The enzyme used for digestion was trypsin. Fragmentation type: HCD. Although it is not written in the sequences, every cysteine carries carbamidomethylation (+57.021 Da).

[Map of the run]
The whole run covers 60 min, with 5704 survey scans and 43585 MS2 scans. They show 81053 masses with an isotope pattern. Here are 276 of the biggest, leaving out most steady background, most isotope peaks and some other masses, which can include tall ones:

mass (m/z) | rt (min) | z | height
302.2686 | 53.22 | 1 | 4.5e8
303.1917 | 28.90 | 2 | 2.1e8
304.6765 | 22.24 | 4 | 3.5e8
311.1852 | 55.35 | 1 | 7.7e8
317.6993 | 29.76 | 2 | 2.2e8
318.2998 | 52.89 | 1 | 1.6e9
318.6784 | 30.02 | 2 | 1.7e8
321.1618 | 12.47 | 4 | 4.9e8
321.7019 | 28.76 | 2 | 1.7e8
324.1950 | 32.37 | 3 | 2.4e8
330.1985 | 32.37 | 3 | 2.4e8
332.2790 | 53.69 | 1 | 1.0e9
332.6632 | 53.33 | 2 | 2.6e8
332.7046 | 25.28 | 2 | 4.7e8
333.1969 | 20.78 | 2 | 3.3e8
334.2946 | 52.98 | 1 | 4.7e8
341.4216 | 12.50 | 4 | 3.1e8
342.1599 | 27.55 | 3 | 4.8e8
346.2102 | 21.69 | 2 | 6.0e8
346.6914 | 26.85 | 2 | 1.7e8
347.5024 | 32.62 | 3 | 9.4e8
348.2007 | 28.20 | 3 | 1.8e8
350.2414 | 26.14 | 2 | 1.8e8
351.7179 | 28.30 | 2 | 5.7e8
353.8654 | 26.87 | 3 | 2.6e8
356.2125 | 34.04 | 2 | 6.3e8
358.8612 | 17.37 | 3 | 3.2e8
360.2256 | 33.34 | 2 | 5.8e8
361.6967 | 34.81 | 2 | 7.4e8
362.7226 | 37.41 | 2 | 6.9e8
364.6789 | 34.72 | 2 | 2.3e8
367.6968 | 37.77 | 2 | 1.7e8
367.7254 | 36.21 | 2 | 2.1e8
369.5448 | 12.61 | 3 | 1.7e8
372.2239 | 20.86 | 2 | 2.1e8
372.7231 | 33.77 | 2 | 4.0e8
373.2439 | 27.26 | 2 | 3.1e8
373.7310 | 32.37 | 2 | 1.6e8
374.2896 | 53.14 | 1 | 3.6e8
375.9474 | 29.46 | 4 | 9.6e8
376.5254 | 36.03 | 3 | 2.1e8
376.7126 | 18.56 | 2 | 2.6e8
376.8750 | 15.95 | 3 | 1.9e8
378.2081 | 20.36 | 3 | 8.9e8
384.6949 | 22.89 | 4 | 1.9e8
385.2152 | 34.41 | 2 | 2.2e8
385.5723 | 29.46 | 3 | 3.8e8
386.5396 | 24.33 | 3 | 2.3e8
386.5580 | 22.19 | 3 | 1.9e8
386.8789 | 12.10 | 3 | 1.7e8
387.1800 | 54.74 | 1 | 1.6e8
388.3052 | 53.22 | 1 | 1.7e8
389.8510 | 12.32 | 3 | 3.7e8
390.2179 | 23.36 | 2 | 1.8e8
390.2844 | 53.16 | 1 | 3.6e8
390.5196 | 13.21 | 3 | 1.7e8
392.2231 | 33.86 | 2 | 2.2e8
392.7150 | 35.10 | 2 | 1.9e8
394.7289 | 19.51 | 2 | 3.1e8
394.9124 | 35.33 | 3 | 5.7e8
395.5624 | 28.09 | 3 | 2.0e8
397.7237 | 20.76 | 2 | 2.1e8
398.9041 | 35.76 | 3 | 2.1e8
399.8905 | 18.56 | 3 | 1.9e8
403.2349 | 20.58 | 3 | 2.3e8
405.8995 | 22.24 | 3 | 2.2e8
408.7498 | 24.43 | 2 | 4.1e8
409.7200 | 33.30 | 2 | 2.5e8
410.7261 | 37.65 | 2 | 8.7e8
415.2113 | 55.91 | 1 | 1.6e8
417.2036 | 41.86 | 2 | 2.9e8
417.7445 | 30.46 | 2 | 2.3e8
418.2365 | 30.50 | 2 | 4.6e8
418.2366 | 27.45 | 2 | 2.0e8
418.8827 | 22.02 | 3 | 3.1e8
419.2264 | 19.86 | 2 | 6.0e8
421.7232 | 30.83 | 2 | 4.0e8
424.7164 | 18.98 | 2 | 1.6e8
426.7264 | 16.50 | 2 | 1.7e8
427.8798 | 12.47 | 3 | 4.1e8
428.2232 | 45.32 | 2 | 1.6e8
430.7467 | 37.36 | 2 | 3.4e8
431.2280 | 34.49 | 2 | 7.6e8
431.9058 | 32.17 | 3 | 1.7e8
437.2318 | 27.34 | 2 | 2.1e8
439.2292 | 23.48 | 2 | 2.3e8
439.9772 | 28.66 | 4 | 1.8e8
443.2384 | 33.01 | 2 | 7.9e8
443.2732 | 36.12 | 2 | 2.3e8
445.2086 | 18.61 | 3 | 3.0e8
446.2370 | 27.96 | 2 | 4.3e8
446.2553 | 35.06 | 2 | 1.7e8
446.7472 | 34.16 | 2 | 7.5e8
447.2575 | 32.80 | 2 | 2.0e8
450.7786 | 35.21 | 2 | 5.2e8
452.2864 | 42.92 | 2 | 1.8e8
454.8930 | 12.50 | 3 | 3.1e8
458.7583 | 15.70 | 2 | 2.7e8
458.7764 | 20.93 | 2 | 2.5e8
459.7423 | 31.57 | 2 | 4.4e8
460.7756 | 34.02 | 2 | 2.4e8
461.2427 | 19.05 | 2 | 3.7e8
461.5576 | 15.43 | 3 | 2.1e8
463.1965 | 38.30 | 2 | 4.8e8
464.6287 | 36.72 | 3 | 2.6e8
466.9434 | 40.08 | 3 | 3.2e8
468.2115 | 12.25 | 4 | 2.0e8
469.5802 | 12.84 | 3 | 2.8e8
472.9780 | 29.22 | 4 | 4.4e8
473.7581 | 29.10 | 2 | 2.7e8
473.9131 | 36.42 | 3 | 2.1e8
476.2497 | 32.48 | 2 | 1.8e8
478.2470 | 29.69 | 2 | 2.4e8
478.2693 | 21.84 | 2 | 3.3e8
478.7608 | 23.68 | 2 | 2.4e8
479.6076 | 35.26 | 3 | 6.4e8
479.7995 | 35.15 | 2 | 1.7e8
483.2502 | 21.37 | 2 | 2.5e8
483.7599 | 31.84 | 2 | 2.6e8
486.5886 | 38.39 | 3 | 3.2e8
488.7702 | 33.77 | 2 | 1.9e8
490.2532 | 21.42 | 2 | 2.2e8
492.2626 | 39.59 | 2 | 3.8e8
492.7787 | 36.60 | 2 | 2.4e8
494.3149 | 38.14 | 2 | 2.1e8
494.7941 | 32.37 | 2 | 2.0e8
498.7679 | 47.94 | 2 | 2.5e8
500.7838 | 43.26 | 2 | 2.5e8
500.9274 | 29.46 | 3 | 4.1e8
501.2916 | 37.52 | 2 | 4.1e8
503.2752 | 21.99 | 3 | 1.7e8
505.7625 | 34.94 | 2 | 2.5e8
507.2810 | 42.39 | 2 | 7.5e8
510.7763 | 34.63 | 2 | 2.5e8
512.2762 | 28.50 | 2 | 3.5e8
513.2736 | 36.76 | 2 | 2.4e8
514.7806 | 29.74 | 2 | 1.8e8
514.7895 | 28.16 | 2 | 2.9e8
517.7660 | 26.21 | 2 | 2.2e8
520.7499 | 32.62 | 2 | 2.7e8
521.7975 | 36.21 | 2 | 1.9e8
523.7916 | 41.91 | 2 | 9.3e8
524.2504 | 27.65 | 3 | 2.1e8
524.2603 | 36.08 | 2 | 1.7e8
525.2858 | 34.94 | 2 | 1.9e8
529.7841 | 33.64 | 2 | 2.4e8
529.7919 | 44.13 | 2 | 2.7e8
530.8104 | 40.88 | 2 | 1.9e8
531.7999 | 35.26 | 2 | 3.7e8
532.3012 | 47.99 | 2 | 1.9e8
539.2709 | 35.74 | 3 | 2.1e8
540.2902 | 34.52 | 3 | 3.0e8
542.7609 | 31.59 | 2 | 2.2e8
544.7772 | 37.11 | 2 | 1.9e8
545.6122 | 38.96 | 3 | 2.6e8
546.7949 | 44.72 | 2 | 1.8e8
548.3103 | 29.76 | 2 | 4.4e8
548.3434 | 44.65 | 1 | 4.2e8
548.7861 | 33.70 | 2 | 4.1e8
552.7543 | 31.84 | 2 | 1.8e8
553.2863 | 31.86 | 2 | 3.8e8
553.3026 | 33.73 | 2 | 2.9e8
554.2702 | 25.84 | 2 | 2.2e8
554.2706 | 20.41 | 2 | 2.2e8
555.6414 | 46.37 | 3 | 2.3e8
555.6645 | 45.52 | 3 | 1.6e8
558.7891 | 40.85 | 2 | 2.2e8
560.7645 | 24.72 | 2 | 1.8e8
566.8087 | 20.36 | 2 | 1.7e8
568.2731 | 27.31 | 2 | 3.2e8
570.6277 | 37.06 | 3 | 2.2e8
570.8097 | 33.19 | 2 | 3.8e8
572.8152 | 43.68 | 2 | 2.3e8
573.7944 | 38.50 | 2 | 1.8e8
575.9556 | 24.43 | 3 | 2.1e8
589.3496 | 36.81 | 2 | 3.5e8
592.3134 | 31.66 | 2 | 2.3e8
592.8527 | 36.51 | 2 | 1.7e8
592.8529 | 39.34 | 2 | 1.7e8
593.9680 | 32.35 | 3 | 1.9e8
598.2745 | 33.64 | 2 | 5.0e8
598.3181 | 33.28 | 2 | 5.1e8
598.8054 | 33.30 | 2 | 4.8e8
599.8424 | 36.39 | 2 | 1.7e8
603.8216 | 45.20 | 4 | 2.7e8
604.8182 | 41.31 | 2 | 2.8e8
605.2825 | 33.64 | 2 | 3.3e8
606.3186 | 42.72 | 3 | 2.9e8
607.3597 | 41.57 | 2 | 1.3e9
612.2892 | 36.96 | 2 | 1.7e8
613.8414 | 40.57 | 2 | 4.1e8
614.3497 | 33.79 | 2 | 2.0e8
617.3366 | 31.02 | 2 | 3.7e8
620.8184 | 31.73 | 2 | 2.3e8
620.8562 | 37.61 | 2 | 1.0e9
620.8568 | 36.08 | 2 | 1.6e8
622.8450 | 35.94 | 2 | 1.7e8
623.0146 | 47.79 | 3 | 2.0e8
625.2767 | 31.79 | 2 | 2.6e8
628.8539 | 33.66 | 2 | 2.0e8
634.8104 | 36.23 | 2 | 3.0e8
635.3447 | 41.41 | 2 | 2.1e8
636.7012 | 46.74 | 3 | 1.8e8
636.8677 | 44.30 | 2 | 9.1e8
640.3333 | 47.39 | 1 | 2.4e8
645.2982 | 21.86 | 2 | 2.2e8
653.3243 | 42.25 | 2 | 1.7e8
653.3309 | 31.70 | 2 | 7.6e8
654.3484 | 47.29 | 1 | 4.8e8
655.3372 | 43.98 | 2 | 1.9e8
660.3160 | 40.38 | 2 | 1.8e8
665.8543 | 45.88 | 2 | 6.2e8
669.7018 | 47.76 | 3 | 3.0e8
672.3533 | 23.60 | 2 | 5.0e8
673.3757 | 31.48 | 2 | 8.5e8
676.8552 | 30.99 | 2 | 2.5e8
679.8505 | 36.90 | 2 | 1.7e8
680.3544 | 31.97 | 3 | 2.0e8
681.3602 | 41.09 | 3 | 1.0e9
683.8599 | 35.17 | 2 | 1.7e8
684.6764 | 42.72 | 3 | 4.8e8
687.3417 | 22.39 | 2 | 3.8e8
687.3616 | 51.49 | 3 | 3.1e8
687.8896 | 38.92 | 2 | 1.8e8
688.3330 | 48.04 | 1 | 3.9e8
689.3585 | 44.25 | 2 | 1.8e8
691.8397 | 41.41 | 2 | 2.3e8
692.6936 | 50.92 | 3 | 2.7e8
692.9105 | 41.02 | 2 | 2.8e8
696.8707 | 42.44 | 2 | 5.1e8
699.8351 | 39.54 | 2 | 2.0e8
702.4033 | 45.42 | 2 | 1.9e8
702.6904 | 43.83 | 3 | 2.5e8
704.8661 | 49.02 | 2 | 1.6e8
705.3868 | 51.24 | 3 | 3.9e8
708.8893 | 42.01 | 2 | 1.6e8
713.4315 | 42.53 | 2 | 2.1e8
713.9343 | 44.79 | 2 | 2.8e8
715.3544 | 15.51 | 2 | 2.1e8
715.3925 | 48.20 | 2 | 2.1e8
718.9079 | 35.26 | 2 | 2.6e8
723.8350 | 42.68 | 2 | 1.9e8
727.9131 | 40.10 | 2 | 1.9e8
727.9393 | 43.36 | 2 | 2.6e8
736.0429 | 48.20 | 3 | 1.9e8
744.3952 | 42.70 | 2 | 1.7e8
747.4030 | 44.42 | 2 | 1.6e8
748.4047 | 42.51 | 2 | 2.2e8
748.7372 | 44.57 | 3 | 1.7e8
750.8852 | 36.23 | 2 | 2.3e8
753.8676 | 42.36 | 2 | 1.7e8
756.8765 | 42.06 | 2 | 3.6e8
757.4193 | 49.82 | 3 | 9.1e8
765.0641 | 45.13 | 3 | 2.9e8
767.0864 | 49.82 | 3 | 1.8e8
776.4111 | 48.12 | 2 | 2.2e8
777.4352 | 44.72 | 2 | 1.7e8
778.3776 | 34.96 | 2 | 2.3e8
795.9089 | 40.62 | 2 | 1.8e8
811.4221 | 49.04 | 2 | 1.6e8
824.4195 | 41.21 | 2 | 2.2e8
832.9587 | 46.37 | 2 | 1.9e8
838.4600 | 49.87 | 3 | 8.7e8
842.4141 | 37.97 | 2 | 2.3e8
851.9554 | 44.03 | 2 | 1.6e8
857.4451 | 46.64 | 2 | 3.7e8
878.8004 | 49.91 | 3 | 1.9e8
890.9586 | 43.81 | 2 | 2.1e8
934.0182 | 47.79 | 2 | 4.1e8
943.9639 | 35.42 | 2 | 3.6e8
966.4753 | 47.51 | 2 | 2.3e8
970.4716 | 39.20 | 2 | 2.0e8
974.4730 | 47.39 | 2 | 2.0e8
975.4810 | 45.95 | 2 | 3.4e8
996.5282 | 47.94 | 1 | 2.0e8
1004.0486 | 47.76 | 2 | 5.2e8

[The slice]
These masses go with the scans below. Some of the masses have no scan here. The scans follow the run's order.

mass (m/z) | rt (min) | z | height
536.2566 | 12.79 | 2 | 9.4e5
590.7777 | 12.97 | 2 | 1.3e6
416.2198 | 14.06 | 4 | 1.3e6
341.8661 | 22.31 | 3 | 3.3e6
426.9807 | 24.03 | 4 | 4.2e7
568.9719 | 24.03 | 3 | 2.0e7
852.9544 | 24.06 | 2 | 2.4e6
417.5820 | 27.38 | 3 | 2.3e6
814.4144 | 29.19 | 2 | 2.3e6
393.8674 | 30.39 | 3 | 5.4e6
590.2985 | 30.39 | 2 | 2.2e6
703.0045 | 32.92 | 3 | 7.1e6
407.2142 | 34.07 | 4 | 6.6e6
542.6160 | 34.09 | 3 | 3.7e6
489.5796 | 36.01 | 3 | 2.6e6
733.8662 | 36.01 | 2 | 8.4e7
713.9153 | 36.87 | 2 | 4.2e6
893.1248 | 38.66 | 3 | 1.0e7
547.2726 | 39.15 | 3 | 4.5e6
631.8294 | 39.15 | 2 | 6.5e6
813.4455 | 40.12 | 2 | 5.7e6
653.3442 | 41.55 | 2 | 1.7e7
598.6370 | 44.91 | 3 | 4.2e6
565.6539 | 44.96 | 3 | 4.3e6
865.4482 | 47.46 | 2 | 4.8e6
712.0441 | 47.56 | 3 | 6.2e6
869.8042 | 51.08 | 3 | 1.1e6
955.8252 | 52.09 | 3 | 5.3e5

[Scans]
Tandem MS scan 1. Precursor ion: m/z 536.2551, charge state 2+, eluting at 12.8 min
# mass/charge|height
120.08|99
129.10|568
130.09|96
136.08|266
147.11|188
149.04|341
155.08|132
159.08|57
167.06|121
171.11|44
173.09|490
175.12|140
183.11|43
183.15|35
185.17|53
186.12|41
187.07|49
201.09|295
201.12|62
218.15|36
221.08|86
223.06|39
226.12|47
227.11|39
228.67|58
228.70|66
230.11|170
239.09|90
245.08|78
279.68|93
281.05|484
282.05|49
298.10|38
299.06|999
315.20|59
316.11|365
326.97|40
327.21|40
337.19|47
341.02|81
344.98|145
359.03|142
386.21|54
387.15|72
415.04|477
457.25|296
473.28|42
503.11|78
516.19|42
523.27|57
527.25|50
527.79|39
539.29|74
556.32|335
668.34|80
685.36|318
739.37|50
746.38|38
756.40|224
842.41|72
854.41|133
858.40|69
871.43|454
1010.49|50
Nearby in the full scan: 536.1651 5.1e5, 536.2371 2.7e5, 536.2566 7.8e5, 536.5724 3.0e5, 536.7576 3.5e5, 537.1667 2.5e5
Fragment annotation: y2 +PN at 230.11, y3 +R at 386.21, y4 +A at 457.25, y5 +V at 556.32, y6 +E at 685.36, y7 +A at 756.40, y8 +D at 871.43, b2 +AE at 201.09, b3 +D at 316.11, b4 +A at 387.15, b5 +E at 516.19, b8 +VAR at 842.41, y5-NH3 at 539.29, y6-NH3 at 668.34, y7-NH3 at 739.37, y8-NH3 at 854.41, b3-H2O at 298.10, a2 at 173.09, parent-H2O²⁺ at 527.25
Candidate: AEDAEVARPN
Certainty: 99%

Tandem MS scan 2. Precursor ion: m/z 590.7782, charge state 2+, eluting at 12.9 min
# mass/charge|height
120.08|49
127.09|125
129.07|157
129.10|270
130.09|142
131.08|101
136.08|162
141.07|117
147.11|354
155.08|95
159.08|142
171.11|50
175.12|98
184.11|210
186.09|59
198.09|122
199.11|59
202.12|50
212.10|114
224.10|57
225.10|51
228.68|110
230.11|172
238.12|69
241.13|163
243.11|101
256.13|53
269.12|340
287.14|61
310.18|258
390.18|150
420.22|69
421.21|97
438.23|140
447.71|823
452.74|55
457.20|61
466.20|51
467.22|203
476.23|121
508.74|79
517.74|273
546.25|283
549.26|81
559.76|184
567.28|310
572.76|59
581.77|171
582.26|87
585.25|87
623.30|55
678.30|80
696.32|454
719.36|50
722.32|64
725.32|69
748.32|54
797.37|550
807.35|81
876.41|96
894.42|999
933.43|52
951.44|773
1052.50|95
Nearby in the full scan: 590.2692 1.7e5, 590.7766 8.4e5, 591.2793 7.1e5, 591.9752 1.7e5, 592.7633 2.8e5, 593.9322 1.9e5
Fragment annotation: y1 +K at 147.11, y2 +Y at 310.18, y3 +Q at 438.23, y4 +E at 567.28, y5 +E at 696.32, y6 +T at 797.37, y7 +P at 894.42, y7²⁺ at 447.71, y8 +G at 951.44, y8²⁺ at 476.23, y9 +T at 1052.50, b2 +AG at 129.07, b3 +T at 230.11, b4 +G at 287.14, y1-H2O at 129.10, y1-NH3 at 130.09, y3-H2O at 420.22, y3-NH3 at 421.21, y4-H2O at 549.26, y5-H2O at 678.30, y6-H2O²⁺ at 390.18, y7-H2O at 876.41, y8-H2O at 933.43, y9-H2O²⁺ at 517.74, y10-H2O²⁺ at 546.25, b3-H2O at 212.10, b4-H2O at 269.12, a3 at 202.12, parent-H2O²⁺ at 581.77, parent-NH3²⁺ at 582.26, int(GP-CO) at 127.09, int(GT-CO) at 131.08, int(GT-H2O) at 141.07, int(GP) at 155.08, int(GT) at 159.08, int(PT-CO) at 171.11, int(PT) at 199.11, int(TGP-H2O) at 238.12, int(TGP) at 256.13, int(PTEEQ) at 585.25, int(PTEEQY) at 748.32, immonium Y at 136.08
Candidate: AGTGPTEEQYK
Certainty: 99%

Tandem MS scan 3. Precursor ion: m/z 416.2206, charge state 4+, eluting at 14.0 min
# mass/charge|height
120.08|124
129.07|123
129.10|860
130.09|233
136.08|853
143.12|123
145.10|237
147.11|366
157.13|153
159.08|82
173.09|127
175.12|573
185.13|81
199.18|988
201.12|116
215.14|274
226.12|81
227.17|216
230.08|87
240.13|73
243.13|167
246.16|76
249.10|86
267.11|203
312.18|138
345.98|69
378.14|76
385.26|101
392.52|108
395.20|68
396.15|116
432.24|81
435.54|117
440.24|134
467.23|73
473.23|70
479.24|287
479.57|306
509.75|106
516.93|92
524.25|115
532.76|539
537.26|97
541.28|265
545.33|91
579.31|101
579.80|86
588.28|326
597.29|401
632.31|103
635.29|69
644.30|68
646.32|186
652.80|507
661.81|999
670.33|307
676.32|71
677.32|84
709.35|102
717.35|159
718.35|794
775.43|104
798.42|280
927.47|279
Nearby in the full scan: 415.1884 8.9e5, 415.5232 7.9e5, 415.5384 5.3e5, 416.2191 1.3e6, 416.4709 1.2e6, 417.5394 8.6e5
Fragment annotation: y1 +R at 175.12, y2 +H at 312.18, y3 +Q at 440.24, y4 +T at 541.28, y5 +E at 670.33, y6 +K at 798.42, y7 +E at 927.47, y8²⁺ +H at 532.76, y9²⁺ +E at 597.29, y10²⁺ +E at 661.81, y11²⁺ +L at 718.35, y11³⁺ at 479.24, y12³⁺ +L at 516.93, b2 +IL at 227.17, y4-NH3 at 524.25, y9-H2O²⁺ at 588.28, y10-H2O²⁺ at 652.80, a2 at 199.18, int(LE-CO) at 215.14, int(LE) at 243.13, int(EH-H2O) at 249.10, int(EH) at 267.11, int(EEH-H2O) at 378.14, int(HEK) at 395.20, int(EEH) at 396.15, y11³⁺ M+1 at 479.57
Candidate: ILLEEHEKETQHR
Certainty: 99%

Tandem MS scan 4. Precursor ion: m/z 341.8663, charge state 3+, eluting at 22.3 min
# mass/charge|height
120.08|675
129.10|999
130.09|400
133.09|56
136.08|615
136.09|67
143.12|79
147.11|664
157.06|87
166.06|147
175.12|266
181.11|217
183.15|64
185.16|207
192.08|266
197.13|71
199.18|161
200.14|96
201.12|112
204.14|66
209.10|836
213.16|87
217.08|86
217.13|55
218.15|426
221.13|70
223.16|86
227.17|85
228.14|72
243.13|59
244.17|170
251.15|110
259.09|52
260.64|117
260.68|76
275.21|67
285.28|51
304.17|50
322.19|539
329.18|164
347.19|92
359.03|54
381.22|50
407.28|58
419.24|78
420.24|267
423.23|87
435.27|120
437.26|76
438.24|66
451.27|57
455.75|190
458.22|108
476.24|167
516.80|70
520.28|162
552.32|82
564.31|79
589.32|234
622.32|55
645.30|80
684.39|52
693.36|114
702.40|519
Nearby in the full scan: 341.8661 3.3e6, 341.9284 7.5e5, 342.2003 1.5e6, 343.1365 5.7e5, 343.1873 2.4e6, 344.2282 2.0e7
Fragment annotation: y1 +K at 147.11, y2 +A at 218.15, y3 +E at 347.19, y4 +E at 476.24, y5 +L at 589.32, y6 +L at 702.40, y7²⁺ +H at 420.24, y8²⁺ +A at 455.75, b3 +IAH at 322.19, b4 +L at 435.27, y1-H2O at 129.10, y1-NH3 at 130.09, y2-H2O at 200.14, y2-NH3 at 201.12, y3-H2O at 329.18, y4-H2O at 458.22, y6-H2O at 684.39, b3-H2O at 304.17, a4 at 407.28
Candidate: IAHLLEEAK
Certainty: 99%

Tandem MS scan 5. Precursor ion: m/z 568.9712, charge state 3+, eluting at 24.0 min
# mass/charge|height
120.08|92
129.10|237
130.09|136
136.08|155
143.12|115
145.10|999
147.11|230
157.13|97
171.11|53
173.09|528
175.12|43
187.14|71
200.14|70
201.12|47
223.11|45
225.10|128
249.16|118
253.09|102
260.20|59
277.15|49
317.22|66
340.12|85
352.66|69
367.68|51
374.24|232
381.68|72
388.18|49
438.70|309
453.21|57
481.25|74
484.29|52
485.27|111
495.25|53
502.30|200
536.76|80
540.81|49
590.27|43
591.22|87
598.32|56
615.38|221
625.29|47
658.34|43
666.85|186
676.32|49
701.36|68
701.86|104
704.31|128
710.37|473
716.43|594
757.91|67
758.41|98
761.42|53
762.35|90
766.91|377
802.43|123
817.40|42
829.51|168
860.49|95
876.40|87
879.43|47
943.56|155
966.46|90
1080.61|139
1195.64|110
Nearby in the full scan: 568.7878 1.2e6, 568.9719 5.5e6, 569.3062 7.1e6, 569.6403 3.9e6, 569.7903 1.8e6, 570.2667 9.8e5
Fragment annotation: y1 +K at 147.11, y2 +L at 260.20, y3 +G at 317.22, y4 +G at 374.24, y5 +Q at 502.30, y6 +I at 615.38, y7 +T at 716.43, y8 +I at 829.51, y9 +N at 943.56, y10 +H at 1080.61, y10²⁺ at 540.81, y11 +D at 1195.64, y11²⁺ at 598.32, y12²⁺ +H at 666.85, y13²⁺ +S at 710.37, y14²⁺ +I at 766.91, y15²⁺ +A at 802.43, b2 +TA at 173.09, b6 at 625.29, b7 +H at 762.35, b7²⁺ at 381.68, b8 +N at 876.40, b8²⁺ at 438.70, b9²⁺ +I at 495.25, y1-H2O at 129.10, y1-NH3 at 130.09, y5-NH3 at 485.27, y12-NH3²⁺ at 658.34, y13-H2O²⁺ at 701.36, y13-NH3²⁺ at 701.86, y14-H2O²⁺ at 757.91, y14-NH3²⁺ at 758.41, b10-H2O²⁺ at 536.76, a2 at 145.10, int(GL-CO) at 143.12, int(GL) at 171.11, int(IS) at 201.12, int(SH) at 225.10, int(HD) at 253.09, int(SHD) at 340.12, int(ISHD) at 453.21
Candidate: TAISHDHNITIQGGLK
Certainty: 99%

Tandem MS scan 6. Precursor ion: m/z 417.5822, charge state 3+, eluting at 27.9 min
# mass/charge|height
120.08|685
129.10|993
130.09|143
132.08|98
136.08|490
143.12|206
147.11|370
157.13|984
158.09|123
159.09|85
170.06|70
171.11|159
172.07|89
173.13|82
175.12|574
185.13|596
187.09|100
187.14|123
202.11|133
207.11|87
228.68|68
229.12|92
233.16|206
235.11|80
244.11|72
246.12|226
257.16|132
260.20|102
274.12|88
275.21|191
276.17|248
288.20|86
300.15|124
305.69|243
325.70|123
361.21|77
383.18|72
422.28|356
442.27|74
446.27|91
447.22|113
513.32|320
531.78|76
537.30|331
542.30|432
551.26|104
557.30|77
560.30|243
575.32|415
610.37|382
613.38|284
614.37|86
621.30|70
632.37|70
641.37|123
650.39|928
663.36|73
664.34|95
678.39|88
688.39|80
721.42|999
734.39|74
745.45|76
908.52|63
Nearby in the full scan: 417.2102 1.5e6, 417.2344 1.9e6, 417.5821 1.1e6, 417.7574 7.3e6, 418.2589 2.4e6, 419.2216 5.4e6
Fragment annotation: none made
Candidate: no reliable match

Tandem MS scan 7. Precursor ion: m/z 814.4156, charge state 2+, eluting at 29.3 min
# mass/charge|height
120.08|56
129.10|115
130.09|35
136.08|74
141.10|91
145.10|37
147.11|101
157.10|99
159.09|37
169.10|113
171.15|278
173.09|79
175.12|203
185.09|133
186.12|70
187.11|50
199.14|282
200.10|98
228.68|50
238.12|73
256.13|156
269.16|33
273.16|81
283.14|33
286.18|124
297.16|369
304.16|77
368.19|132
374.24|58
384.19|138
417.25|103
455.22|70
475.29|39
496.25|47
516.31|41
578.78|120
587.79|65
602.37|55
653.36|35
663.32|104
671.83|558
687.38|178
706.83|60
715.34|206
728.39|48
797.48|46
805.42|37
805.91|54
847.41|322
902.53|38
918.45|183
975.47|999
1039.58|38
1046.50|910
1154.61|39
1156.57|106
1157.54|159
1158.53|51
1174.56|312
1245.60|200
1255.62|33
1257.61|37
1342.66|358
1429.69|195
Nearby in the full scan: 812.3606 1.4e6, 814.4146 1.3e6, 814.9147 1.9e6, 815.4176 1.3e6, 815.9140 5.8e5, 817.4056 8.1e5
Fragment annotation: y1 +R at 175.12, y2 +E at 304.16, y3 +L at 417.25, y4 +V at 516.31, y6 +GN at 687.38, y7 +C at 847.41, y8 +A at 918.45, y9 +G at 975.47, y10 +A at 1046.50, y11 +Q at 1174.56, y11²⁺ at 587.79, y12 +A at 1245.60, y13 +P at 1342.66, y13²⁺ at 671.83, y14 +S at 1429.69, y14²⁺ at 715.34, b2 +VV at 199.14, b3 +S at 286.18, b7 at 653.36, y11-H2O at 1156.57, y11-NH3 at 1157.54, y11-H2O²⁺ at 578.78, y13-NH3²⁺ at 663.32, y14-NH3²⁺ at 706.83, a2 at 171.15, parent-H2O²⁺ at 805.42, parent-NH3²⁺ at 805.91, int(PA-CO) at 141.10, int(SP-CO) at 157.10, int(PA) at 169.10, int(SP) at 185.09, int(VS) at 187.11, int(AQ) at 200.10, int(SPA-H2O) at 238.12, int(SPA) at 256.13, int(PAQ) at 297.16, int(PAQA) at 368.19, int(SPAQ) at 384.19
Candidate: VVSPAQAGACGNVLER
Certainty: 99%

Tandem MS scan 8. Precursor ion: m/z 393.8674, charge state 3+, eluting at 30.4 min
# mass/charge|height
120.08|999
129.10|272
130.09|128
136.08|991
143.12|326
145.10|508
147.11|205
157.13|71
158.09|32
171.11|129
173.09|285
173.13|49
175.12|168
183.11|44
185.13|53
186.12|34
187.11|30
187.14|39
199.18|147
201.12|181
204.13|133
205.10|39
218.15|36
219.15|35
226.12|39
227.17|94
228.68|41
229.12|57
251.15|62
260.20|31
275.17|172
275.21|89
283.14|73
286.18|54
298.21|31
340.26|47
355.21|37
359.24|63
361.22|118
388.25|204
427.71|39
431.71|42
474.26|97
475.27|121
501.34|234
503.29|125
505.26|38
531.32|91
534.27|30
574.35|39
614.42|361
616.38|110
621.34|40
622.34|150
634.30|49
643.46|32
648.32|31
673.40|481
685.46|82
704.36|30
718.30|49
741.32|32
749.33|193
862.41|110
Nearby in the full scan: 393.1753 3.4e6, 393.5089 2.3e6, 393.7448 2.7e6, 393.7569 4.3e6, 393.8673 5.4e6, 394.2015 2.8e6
Fragment annotation: y1 +K at 147.11, y2 +K at 275.21, y4 +DD at 505.26, y5 +E at 634.30, y6 +D at 749.33, y7 +L at 862.41, y7²⁺ at 431.71, b2 +FG at 205.10, y1-H2O at 129.10, y1-NH3 at 130.09, y3-NH3²⁺ at 187.11, immonium F at 120.08
Candidate: FGLLDEDDKK
Certainty: 99%

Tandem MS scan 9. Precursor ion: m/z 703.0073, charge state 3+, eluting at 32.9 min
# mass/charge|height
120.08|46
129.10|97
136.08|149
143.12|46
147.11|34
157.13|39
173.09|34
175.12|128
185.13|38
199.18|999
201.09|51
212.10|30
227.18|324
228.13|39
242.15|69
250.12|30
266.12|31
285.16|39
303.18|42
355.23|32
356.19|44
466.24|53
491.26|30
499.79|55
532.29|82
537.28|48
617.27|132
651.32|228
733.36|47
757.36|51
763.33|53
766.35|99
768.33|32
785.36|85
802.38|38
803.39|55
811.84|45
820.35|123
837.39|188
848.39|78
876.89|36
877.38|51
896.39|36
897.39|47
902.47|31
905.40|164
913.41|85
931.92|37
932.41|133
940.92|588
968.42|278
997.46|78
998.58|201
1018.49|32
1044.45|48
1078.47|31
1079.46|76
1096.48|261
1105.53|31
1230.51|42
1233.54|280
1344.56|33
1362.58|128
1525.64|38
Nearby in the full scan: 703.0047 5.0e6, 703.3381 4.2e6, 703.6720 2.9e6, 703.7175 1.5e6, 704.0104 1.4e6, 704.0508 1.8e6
Fragment annotation: y1 +R at 175.12, y2 +Q at 303.18, y3 +Y at 466.24, y4 +A at 537.28, y5 +N at 651.32, y6 +D at 766.35, y7 +A at 837.39, y8 +M at 968.42, y9 +Q at 1096.48, y10 +H at 1233.54, y10²⁺ at 617.27, y11 +E at 1362.58, y12 +Y at 1525.64, y12²⁺ at 763.33, y13²⁺ +N at 820.35, y14²⁺ +L at 876.89, y15²⁺ +G at 905.40, y16²⁺ +A at 940.92, y17²⁺ +I at 997.46, b2 +II at 227.18, b4 +AG at 355.23, y9-H2O at 1078.47, y9-NH3 at 1079.46, y11-H2O at 1344.56, y13-NH3²⁺ at 811.84, y15-H2O²⁺ at 896.39, y16-H2O²⁺ at 931.92, y16-NH3²⁺ at 932.41, a2 at 199.18, int(IA-CO) at 157.13, int(IA) at 185.13, int(LN) at 228.13, int(IAG) at 242.15, int(HQ) at 266.12, int(GLN) at 285.16, int(AGLN) at 356.19, immonium Y at 136.08
Candidate: IIAGLNYEHQMADNAYQR
Certainty: 99%

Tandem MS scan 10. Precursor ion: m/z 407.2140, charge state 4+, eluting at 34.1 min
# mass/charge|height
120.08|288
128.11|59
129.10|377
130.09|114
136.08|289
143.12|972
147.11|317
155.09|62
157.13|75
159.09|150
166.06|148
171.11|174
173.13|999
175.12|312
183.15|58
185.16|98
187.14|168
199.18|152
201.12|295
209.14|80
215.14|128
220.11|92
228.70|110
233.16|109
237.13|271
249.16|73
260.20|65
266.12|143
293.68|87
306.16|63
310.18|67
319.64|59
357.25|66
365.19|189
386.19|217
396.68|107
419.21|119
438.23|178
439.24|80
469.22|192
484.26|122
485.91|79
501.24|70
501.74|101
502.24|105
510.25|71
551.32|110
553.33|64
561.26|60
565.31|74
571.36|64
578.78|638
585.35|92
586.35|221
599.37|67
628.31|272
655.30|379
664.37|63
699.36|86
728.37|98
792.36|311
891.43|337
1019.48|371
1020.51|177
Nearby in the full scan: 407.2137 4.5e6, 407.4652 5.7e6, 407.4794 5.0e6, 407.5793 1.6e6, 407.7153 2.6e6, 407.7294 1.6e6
Fragment annotation: y1 +R at 175.12, y2 +M at 306.16, y3 +Y at 469.22, y4 +W at 655.30, y5 +H at 792.36, y5²⁺ at 396.68, y6 +V at 891.43, y7 +Q at 1019.48, y7²⁺ at 510.25, y8²⁺ +H at 578.78, y8³⁺ at 386.19, y9²⁺ +V at 628.31, y9³⁺ at 419.21, y11²⁺ +SI at 728.37, y11³⁺ at 485.91, b2 +AV at 171.11, y4-NH3²⁺ at 319.64, a2 at 143.12, int(SI-CO) at 173.13, int(SI) at 201.12, int(VH-CO) at 209.14, int(VH) at 237.13, int(HQ) at 266.12, int(VHQ) at 365.19, immonium Y at 136.08, immonium W at 159.09
Candidate: AVSIVHQVHWYMR
Certainty: 99%

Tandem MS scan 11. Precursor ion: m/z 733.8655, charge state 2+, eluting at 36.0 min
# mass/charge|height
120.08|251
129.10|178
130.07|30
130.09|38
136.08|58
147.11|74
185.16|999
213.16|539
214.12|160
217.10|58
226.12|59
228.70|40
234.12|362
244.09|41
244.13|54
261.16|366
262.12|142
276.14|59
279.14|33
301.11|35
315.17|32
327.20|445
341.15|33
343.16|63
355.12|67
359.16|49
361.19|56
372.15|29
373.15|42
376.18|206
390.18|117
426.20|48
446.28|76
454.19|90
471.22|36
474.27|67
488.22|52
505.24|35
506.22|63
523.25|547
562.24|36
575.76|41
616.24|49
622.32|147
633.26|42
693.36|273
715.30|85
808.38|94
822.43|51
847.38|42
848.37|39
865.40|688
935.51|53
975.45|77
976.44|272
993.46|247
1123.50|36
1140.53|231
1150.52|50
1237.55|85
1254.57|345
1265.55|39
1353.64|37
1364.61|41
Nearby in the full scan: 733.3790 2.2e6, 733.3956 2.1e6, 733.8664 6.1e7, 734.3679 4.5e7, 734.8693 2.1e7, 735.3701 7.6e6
Fragment annotation: y1 +K at 147.11, y2 +N at 261.16, y3 +D at 376.18, y4 +F at 523.25, y5 +V at 622.32, y6 +A at 693.36, y7 +D at 808.38, y8 +G at 865.40, y9 +Q at 993.46, y10 +F at 1140.53, y11 +N at 1254.57, y12 +V at 1353.64, b2 +IV at 213.16, b3 +N at 327.20, b4 +F at 474.27, y1-H2O at 129.10, y1-NH3 at 130.09, y2-NH3 at 244.13, y3-NH3 at 359.16, y4-H2O at 505.24, y4-NH3 at 506.22, y8-NH3 at 848.37, y9-H2O at 975.45, y9-NH3 at 976.44, y10-NH3 at 1123.50, y11-NH3 at 1237.55, a2 at 185.16, a4 at 446.28, int(VN) at 214.12, int(NF-CO) at 234.12, int(GDA) at 244.09, int(NF) at 262.12, int(FQ) at 276.14, int(QGD) at 301.11, int(GDAV) at 343.16, int(VNF) at 361.19, int(QGDA) at 372.15, int(NFQ) at 390.18, immonium F at 120.08
Candidate: IVNFQGDAVFDNK
Certainty: 99%

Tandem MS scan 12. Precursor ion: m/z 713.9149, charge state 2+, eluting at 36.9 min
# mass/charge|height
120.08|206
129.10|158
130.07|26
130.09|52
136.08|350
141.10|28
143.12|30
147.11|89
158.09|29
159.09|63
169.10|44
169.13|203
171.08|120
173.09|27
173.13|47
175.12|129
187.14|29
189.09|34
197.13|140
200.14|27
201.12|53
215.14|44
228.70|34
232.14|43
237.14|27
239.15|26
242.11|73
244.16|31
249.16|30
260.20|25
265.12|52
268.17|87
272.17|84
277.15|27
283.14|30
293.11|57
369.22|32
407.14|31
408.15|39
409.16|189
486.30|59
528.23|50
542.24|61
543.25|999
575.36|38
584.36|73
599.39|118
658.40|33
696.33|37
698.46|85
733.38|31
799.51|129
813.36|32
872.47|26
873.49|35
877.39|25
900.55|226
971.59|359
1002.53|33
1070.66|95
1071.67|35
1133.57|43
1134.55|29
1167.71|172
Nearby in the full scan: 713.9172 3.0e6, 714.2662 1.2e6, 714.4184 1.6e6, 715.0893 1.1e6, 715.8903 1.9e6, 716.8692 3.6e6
Fragment annotation: y1 +R at 175.12, y2 +P at 272.17, y4 +TI at 486.30, y5 +I at 599.39, y6 +V at 698.46, y7 +T at 799.51, y8 +T at 900.55, y9 +A at 971.59, y10 +V at 1070.66, y11 +P at 1167.71, y11²⁺ at 584.36, b2 +TS at 189.09, y1-NH3 at 158.09, b2-H2O at 171.08, b3-H2O at 242.11, int(APV) at 268.17, int(PVAT) at 369.22
Candidate: TSAPVATTVITIPR
Certainty: 99%

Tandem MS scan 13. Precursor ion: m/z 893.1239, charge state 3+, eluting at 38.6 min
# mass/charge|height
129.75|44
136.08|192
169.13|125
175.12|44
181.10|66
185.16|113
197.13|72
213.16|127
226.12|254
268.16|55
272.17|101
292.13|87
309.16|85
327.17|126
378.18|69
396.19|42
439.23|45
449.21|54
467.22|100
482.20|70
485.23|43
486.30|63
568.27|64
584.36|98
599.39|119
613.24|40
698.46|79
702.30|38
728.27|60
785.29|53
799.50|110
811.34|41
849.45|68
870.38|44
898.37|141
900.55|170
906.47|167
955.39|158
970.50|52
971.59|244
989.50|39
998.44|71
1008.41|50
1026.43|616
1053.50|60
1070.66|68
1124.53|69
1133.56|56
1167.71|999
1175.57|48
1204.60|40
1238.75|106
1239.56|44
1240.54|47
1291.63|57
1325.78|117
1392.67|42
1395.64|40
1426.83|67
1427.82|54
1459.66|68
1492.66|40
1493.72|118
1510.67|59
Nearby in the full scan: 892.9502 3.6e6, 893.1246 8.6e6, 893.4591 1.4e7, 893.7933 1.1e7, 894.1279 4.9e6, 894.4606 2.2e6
Relative to scan 12, this peptide measures about 1250.53 Da heavier. Recurring here: that scan's y5, y6, y7, y8, y9, y10, y11 and y11²⁺.
Fragment annotation: y1 +R at 175.12, y2 +P at 272.17, y4 +TI at 486.30, y5 +I at 599.39, y6 +V at 698.46, y7 +T at 799.50, y8 +T at 900.55, y9 +A at 971.59, y10 +V at 1070.66, y11 +P at 1167.71, y11²⁺ at 584.36, y12 +A at 1238.75, y13 +S at 1325.78, y14 +T at 1426.83, b4 at 482.20, b5 +M at 613.24, b6 +D at 728.27, b7 +G at 785.29, b8 +L at 898.37, b9 +G at 955.39, b10 +A at 1026.43, b15 at 1510.67, b10-H2O at 1008.41, b15-H2O at 1492.66, a8 at 870.38, a10 at 998.44, int(PV-CO) at 169.13, int(VI-CO) at 185.16, int(PV) at 197.13, int(VI) at 213.16, int(PQ) at 226.12, int(APV) at 268.16, int(PQT-H2O) at 309.16, int(PQT) at 327.17, int(PQTSA) at 485.23
Candidate: SQHEMDGLGAPQTSAPVATTVITIPR
Certainty: 99%

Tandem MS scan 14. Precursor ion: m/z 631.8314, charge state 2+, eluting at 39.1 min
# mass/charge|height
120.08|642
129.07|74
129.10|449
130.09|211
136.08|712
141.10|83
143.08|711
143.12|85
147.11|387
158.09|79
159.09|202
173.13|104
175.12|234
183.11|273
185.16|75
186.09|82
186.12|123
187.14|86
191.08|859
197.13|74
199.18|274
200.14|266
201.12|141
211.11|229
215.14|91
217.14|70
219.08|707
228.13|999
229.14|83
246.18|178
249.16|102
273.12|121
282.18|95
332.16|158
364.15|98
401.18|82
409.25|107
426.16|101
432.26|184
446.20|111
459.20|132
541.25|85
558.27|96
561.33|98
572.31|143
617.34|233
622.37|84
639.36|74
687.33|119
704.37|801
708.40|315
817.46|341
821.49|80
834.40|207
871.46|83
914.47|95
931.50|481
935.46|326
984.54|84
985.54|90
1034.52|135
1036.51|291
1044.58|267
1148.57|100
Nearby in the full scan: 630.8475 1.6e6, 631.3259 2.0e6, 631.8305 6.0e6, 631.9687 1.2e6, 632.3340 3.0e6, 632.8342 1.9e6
Fragment annotation: y1 +K at 147.11, y2 +V at 246.18, y3 +W at 432.26, y5 +GQ at 617.34, y6 +S at 704.37, y7 +I at 817.46, y8 +N at 931.50, y9 +L at 1044.58, b2 +SM at 219.08, b3 +L at 332.16, b4 +N at 446.20, y1-H2O at 129.10, y1-NH3 at 130.09, y8-NH3 at 914.47, a2 at 191.08, int(SGQ) at 273.12, int(SGQW) at 459.20, immonium W at 159.09
Candidate: SMLNISGQWVK
Certainty: 99%

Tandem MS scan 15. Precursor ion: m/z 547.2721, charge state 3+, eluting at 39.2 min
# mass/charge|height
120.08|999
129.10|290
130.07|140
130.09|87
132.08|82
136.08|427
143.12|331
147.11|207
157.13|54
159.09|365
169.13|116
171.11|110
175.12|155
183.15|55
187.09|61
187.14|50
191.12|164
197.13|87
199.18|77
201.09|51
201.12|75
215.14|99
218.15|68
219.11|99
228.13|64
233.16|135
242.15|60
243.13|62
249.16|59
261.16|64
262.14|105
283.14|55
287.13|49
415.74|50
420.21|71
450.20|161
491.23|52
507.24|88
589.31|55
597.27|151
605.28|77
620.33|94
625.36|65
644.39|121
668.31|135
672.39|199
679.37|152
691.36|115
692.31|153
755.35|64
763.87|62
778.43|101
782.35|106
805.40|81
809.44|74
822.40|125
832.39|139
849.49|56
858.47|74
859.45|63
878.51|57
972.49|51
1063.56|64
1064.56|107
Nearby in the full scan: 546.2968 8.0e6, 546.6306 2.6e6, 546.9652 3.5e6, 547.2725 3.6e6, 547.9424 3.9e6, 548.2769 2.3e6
Fragment annotation: y1 +K at 147.11, y2 +D at 262.14, y4 +GM at 450.20, y5 +F at 597.27, y6 +A at 668.31, y7 +N at 782.35, y13²⁺ at 763.87, b2 +IF at 261.16, b6 at 672.39, b7 +W at 858.47, b8 +N at 972.49, y1-H2O at 129.10, y1-NH3 at 130.09, y13-NH3²⁺ at 755.35, a2 at 233.16, a6 at 644.39, immonium F at 120.08, immonium W at 159.09
Candidate: IFRPASWNAFGMDK
Certainty: 99%

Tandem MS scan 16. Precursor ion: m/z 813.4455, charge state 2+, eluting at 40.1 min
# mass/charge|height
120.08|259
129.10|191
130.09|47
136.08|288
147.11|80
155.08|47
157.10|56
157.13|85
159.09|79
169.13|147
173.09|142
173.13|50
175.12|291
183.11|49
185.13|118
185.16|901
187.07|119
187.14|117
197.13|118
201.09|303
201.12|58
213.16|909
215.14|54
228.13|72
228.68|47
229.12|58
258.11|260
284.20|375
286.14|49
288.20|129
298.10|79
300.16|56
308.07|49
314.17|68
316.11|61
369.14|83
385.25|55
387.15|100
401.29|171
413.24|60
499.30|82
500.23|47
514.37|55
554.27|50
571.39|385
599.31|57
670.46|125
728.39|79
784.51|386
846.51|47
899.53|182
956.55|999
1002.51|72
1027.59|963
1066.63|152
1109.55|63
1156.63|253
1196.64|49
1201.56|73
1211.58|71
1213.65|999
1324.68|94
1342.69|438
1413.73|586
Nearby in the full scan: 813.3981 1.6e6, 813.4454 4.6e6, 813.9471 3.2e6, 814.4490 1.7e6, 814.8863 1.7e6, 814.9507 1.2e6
Fragment annotation: y1 +R at 175.12, y2 +L at 288.20, y3 +L at 401.29, y4 +L at 514.37, y5 +G at 571.39, y6 +V at 670.46, y7 +N at 784.51, y8 +D at 899.53, y9 +G at 956.55, y10 +A at 1027.59, y11 +E at 1156.63, y12 +G at 1213.65, y13 +E at 1342.69, y14 +A at 1413.73, b2 +VL at 213.16, b3 +A at 284.20, b4 +E at 413.24, y13-H2O at 1324.68, a2 at 185.16, int(VG-CO) at 129.10, int(VG) at 157.10, int(LA-CO) at 157.13, int(AE-CO) at 173.09, int(LA) at 185.13, int(EG) at 187.07, int(AE) at 201.09, int(AEG) at 258.11, int(EGE-H2O) at 298.10, int(LAE) at 314.17, int(EGE) at 316.11, int(AEGE) at 387.15
Candidate: VLAEGEAGDNVGLLLR
Certainty: 99%

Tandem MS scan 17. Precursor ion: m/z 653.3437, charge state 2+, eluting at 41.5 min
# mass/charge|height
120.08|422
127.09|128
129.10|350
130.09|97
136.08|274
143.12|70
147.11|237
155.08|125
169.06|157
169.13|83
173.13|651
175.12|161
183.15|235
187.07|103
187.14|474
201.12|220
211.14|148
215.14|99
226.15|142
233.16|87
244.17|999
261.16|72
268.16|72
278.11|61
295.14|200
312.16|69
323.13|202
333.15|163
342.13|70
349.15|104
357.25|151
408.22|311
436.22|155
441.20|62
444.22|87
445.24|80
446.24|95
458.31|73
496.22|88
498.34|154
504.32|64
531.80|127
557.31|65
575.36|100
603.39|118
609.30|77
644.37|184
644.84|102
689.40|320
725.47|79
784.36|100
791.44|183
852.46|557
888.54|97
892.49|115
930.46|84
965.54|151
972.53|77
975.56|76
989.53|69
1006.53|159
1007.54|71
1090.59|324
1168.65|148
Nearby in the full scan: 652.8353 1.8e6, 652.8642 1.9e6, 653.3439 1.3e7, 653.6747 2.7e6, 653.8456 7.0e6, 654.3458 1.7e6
Fragment annotation: y1 +K at 147.11, y2 +P at 244.17, y3 +L at 357.25, y4 +F at 504.32, y5 +A at 575.36, y6 +N at 689.40, y7 +Y at 852.46, y8 +L at 965.54, y9²⁺ +P at 531.80, b2 +EG at 187.07, y1-H2O at 129.10, y1-NH3 at 130.09, y2-H2O at 226.15, b2-H2O at 169.06, b4-H2O at 323.13, b5-H2O at 436.22, b8-H2O at 784.36, int(GPL) at 268.16, int(YNA) at 349.15, int(NAFL) at 446.24, int(YNAF) at 496.22, immonium F at 120.08, immonium Y at 136.08
Candidate: EGGPLYNAFLPK
Certainty: 99%

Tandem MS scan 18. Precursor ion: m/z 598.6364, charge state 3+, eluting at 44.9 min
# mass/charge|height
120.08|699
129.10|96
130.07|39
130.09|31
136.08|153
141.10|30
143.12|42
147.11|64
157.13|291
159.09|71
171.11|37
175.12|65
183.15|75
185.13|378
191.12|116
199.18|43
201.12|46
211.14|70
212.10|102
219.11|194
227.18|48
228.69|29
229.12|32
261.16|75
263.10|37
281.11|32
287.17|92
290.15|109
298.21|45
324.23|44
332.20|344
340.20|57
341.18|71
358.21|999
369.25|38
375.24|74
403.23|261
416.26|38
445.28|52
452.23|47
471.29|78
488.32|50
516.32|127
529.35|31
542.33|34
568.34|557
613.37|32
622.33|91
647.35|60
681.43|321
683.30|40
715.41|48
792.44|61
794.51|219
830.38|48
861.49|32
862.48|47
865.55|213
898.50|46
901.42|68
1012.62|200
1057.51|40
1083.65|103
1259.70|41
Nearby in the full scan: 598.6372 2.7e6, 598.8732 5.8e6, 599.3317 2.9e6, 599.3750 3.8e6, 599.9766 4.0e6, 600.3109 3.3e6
Fragment annotation: none made
Candidate: unknown

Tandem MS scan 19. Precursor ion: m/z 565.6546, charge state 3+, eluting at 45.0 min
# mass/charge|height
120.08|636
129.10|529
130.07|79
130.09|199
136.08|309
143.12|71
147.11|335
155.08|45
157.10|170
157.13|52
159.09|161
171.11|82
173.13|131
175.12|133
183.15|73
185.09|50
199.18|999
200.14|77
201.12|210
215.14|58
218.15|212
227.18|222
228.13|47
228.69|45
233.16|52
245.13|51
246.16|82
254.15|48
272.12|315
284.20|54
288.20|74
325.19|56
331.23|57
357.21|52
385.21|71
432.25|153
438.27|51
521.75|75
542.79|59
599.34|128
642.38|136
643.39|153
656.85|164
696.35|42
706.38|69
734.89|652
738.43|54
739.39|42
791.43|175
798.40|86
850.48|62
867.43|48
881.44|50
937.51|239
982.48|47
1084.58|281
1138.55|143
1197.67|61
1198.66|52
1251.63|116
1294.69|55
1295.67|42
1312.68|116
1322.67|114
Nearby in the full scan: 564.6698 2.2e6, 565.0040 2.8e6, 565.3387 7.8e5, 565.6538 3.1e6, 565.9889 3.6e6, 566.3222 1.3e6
Fragment annotation: y1 +K at 147.11, y2 +A at 218.15, y3 +L at 331.23, y7 at 850.48, y8 +S at 937.51, y9 +F at 1084.58, y9²⁺ at 542.79, y10 +L at 1197.67, y10²⁺ at 599.34, y11 +D at 1312.68, y11²⁺ at 656.85, y12²⁺ +V at 706.38, y13²⁺ +G at 734.89, y14²⁺ +I at 791.43, b2 +II at 227.18, b3 +G at 284.20, y1-H2O at 129.10, y1-NH3 at 130.09, y2-H2O at 200.14, y2-NH3 at 201.12, y11-NH3 at 1295.67, a2 at 199.18, int(IG-CO) at 143.12, int(GV) at 157.10, int(IG) at 171.11, int(GVD) at 272.12, int(IGVD) at 385.21, immonium F at 120.08
Candidate: IIGVDLFSSRFELAK
Certainty: 99%

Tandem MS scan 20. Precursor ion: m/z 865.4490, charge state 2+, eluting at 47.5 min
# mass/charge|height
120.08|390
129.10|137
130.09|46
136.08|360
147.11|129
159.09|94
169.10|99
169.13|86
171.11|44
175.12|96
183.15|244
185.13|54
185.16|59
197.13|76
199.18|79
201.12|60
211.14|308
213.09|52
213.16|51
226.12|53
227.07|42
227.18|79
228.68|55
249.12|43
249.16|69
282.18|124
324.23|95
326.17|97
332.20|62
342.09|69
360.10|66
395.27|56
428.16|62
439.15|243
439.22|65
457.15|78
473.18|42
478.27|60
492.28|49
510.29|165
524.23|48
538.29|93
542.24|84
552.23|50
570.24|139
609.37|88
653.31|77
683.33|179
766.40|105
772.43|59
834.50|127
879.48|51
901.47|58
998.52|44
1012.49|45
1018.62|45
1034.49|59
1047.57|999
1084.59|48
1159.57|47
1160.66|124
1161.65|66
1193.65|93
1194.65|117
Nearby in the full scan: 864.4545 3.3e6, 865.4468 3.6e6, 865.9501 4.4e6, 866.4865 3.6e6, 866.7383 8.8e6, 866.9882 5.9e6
Fragment annotation: y1 +K at 147.11, y3 +YE at 439.22, y4 +V at 538.29, y5 +D at 653.31, y6 +L at 766.40, y7 +I at 879.48, y9 +PA at 1047.57, y10 +L at 1160.66, b3 +EDD at 360.10, b4 +P at 457.15, b5 +L at 570.24, b6 +L at 683.33, y1-H2O at 129.10, y1-NH3 at 130.09, b2-H2O at 227.07, b3-H2O at 342.09, b4-H2O at 439.15, b5-H2O at 552.23, a5 at 542.24, int(PA) at 169.10, int(PL-CO) at 183.15, int(AI) at 185.13, int(LL-CO) at 199.18, int(PL) at 211.14, int(DP) at 213.09, int(LL) at 227.18, int(LPA) at 282.18, int(PLL) at 324.23, int(DPL) at 326.17, int(LLPA) at 395.27, int(PAILD) at 510.29, immonium Y at 136.08
Candidate: EDDPLLPAILDVYEK
Certainty: 99%

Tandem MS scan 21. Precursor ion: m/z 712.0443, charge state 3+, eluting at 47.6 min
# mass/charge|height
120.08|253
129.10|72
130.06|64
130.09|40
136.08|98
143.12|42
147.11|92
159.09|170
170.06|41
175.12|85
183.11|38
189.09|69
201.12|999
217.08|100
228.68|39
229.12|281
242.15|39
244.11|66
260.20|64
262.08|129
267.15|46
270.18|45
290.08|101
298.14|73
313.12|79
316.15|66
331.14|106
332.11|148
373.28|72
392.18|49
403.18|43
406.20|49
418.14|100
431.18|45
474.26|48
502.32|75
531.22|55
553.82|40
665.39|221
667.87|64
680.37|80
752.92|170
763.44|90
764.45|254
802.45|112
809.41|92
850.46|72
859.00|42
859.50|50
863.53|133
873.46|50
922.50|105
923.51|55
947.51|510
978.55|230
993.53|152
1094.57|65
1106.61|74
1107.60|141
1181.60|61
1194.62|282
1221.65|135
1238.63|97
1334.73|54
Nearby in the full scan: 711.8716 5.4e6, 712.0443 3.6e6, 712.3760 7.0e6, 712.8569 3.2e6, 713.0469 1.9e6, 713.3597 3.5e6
Fragment annotation: none made
Candidate: no peptide assigned

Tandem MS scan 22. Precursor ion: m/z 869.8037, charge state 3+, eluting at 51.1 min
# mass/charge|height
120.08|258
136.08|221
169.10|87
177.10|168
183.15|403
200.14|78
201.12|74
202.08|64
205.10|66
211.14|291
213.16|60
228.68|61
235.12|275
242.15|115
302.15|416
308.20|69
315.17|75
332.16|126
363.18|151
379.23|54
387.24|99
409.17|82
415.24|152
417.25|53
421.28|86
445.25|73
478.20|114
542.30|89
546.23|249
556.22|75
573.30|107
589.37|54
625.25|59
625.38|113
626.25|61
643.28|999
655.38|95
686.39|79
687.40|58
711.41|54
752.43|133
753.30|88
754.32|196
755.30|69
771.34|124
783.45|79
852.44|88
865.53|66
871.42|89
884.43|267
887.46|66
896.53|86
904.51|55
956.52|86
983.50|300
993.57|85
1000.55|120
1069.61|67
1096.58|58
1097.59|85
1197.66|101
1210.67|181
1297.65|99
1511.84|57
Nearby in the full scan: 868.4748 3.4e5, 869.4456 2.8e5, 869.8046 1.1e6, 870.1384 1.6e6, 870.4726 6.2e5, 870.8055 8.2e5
Fragment annotation: y3 +QDF at 409.17, y4 +H at 546.23, y5 +P at 643.28, y6 +Q at 771.34, y7 +L at 884.43, y8 +V at 983.50, y9 +L at 1096.58, y11 +SN at 1297.65, b2 +GF at 205.10, b3 +P at 302.15, b4 +L at 415.24, b9 at 956.52, b10 +I at 1069.61, b11 +Q at 1197.66, y5-NH3 at 626.25, y6-NH3 at 754.32, a2 at 177.10, a4 at 387.24, int(PA) at 169.10, int(PL-CO) at 183.15, int(LS) at 201.12, int(SN) at 202.08, int(PL) at 211.14, int(LV) at 213.16, int(PH) at 235.12, int(IQ) at 242.15, int(PLP) at 308.20, int(LSN) at 315.17, int(PAY) at 332.16, int(QPH) at 363.18, int(PLPA) at 379.23, int(PLPL) at 421.28, int(LPAY) at 445.25, int(PHQD) at 478.20, int(PLPAY) at 542.30, int(PAYIQ) at 573.30, int(PLPLPA) at 589.37, int(PLPAYI) at 655.38, int(PAYIQL) at 686.39, immonium F at 120.08, immonium Y at 136.08
Candidate: GFPLPLPAYIQLSNLVLQPHQDF
Certainty: 99%

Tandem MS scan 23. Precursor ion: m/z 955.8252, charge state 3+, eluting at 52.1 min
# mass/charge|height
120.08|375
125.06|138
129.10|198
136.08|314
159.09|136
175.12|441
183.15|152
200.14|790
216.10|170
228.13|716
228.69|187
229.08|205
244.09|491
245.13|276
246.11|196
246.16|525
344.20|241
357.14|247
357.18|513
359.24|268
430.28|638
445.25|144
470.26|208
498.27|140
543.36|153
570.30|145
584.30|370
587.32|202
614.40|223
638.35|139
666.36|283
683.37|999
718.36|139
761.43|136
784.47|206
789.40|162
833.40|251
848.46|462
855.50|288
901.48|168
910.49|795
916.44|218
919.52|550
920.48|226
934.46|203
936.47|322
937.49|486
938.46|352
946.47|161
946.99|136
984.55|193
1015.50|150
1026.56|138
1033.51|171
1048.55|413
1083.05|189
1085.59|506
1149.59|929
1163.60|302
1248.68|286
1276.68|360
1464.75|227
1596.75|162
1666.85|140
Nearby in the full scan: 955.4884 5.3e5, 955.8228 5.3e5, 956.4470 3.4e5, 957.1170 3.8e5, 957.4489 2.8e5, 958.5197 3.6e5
Fragment annotation: y1 +R at 175.12, y2 +A at 246.16, y3 +I at 359.24, y4 +A at 430.28, y5 +I at 543.36, y6 +A at 614.40, y7 +M[Oxidation] at 761.43, y8 +S at 848.46, y9 +A at 919.52, y10 +E at 1048.55, y11 +T at 1149.59, y12 +V at 1248.68, y14 +DT at 1464.75, y16 +AM at 1666.85, b2 +NI at 228.13, b4 +EL at 470.26, b5 +N at 584.30, b6 +V at 683.37, b9 +PFV at 1026.56, y8-CH4SO at 784.47, y9-CH4SO at 855.50, y9-H2O at 901.48, y10-CH4SO at 984.55, y11-CH4SO at 1085.59, y15-H2O²⁺ at 789.40, y21-NH3²⁺ at 1083.05, b6-NH3 at 666.36, a2 at 200.14, int(PF) at 245.13, int(VPF) at 344.20, int(PFVTAA) at 587.32, immonium F at 120.08
Candidate: NIELNVPFVTAAMDTVTEASM[Oxidation]AIAIAR as its M+1 isotope
Certainty: 99%

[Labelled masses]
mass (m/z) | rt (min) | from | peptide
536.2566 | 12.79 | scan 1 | AEDAEVARPN
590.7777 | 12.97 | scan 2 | AGTGPTEEQYK
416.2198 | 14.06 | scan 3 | ILLEEHEKETQHR
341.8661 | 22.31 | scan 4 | IAHLLEEAK
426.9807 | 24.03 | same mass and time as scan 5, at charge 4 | TAISHDHNITIQGGLK
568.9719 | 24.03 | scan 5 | TAISHDHNITIQGGLK
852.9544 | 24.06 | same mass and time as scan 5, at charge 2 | TAISHDHNITIQGGLK
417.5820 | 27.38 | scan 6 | unknown
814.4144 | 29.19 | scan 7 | VVSPAQAGACGNVLER
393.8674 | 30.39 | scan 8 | FGLLDEDDKK
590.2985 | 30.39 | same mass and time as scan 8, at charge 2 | FGLLDEDDKK
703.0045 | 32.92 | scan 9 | IIAGLNYEHQMADNAYQR
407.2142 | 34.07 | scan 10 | AVSIVHQVHWYMR
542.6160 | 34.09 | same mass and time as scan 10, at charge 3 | AVSIVHQVHWYMR
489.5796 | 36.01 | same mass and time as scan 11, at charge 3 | IVNFQGDAVFDNK
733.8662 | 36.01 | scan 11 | IVNFQGDAVFDNK
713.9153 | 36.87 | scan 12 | TSAPVATTVITIPR
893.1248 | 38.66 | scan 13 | SQHEMDGLGAPQTSAPVATTVITIPR
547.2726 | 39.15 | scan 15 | IFRPASWNAFGMDK
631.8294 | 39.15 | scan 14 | SMLNISGQWVK
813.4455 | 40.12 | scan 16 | VLAEGEAGDNVGLLLR
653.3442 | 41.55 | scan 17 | EGGPLYNAFLPK
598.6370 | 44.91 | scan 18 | unknown
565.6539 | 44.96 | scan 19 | IIGVDLFSSRFELAK
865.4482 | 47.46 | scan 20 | EDDPLLPAILDVYEK
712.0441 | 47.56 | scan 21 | unknown
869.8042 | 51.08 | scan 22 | GFPLPLPAYIQLSNLVLQPHQDF
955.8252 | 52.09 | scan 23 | NIELNVPFVTAAMDTVTEASM[Oxidation]AIAIAR as its M+1 isotope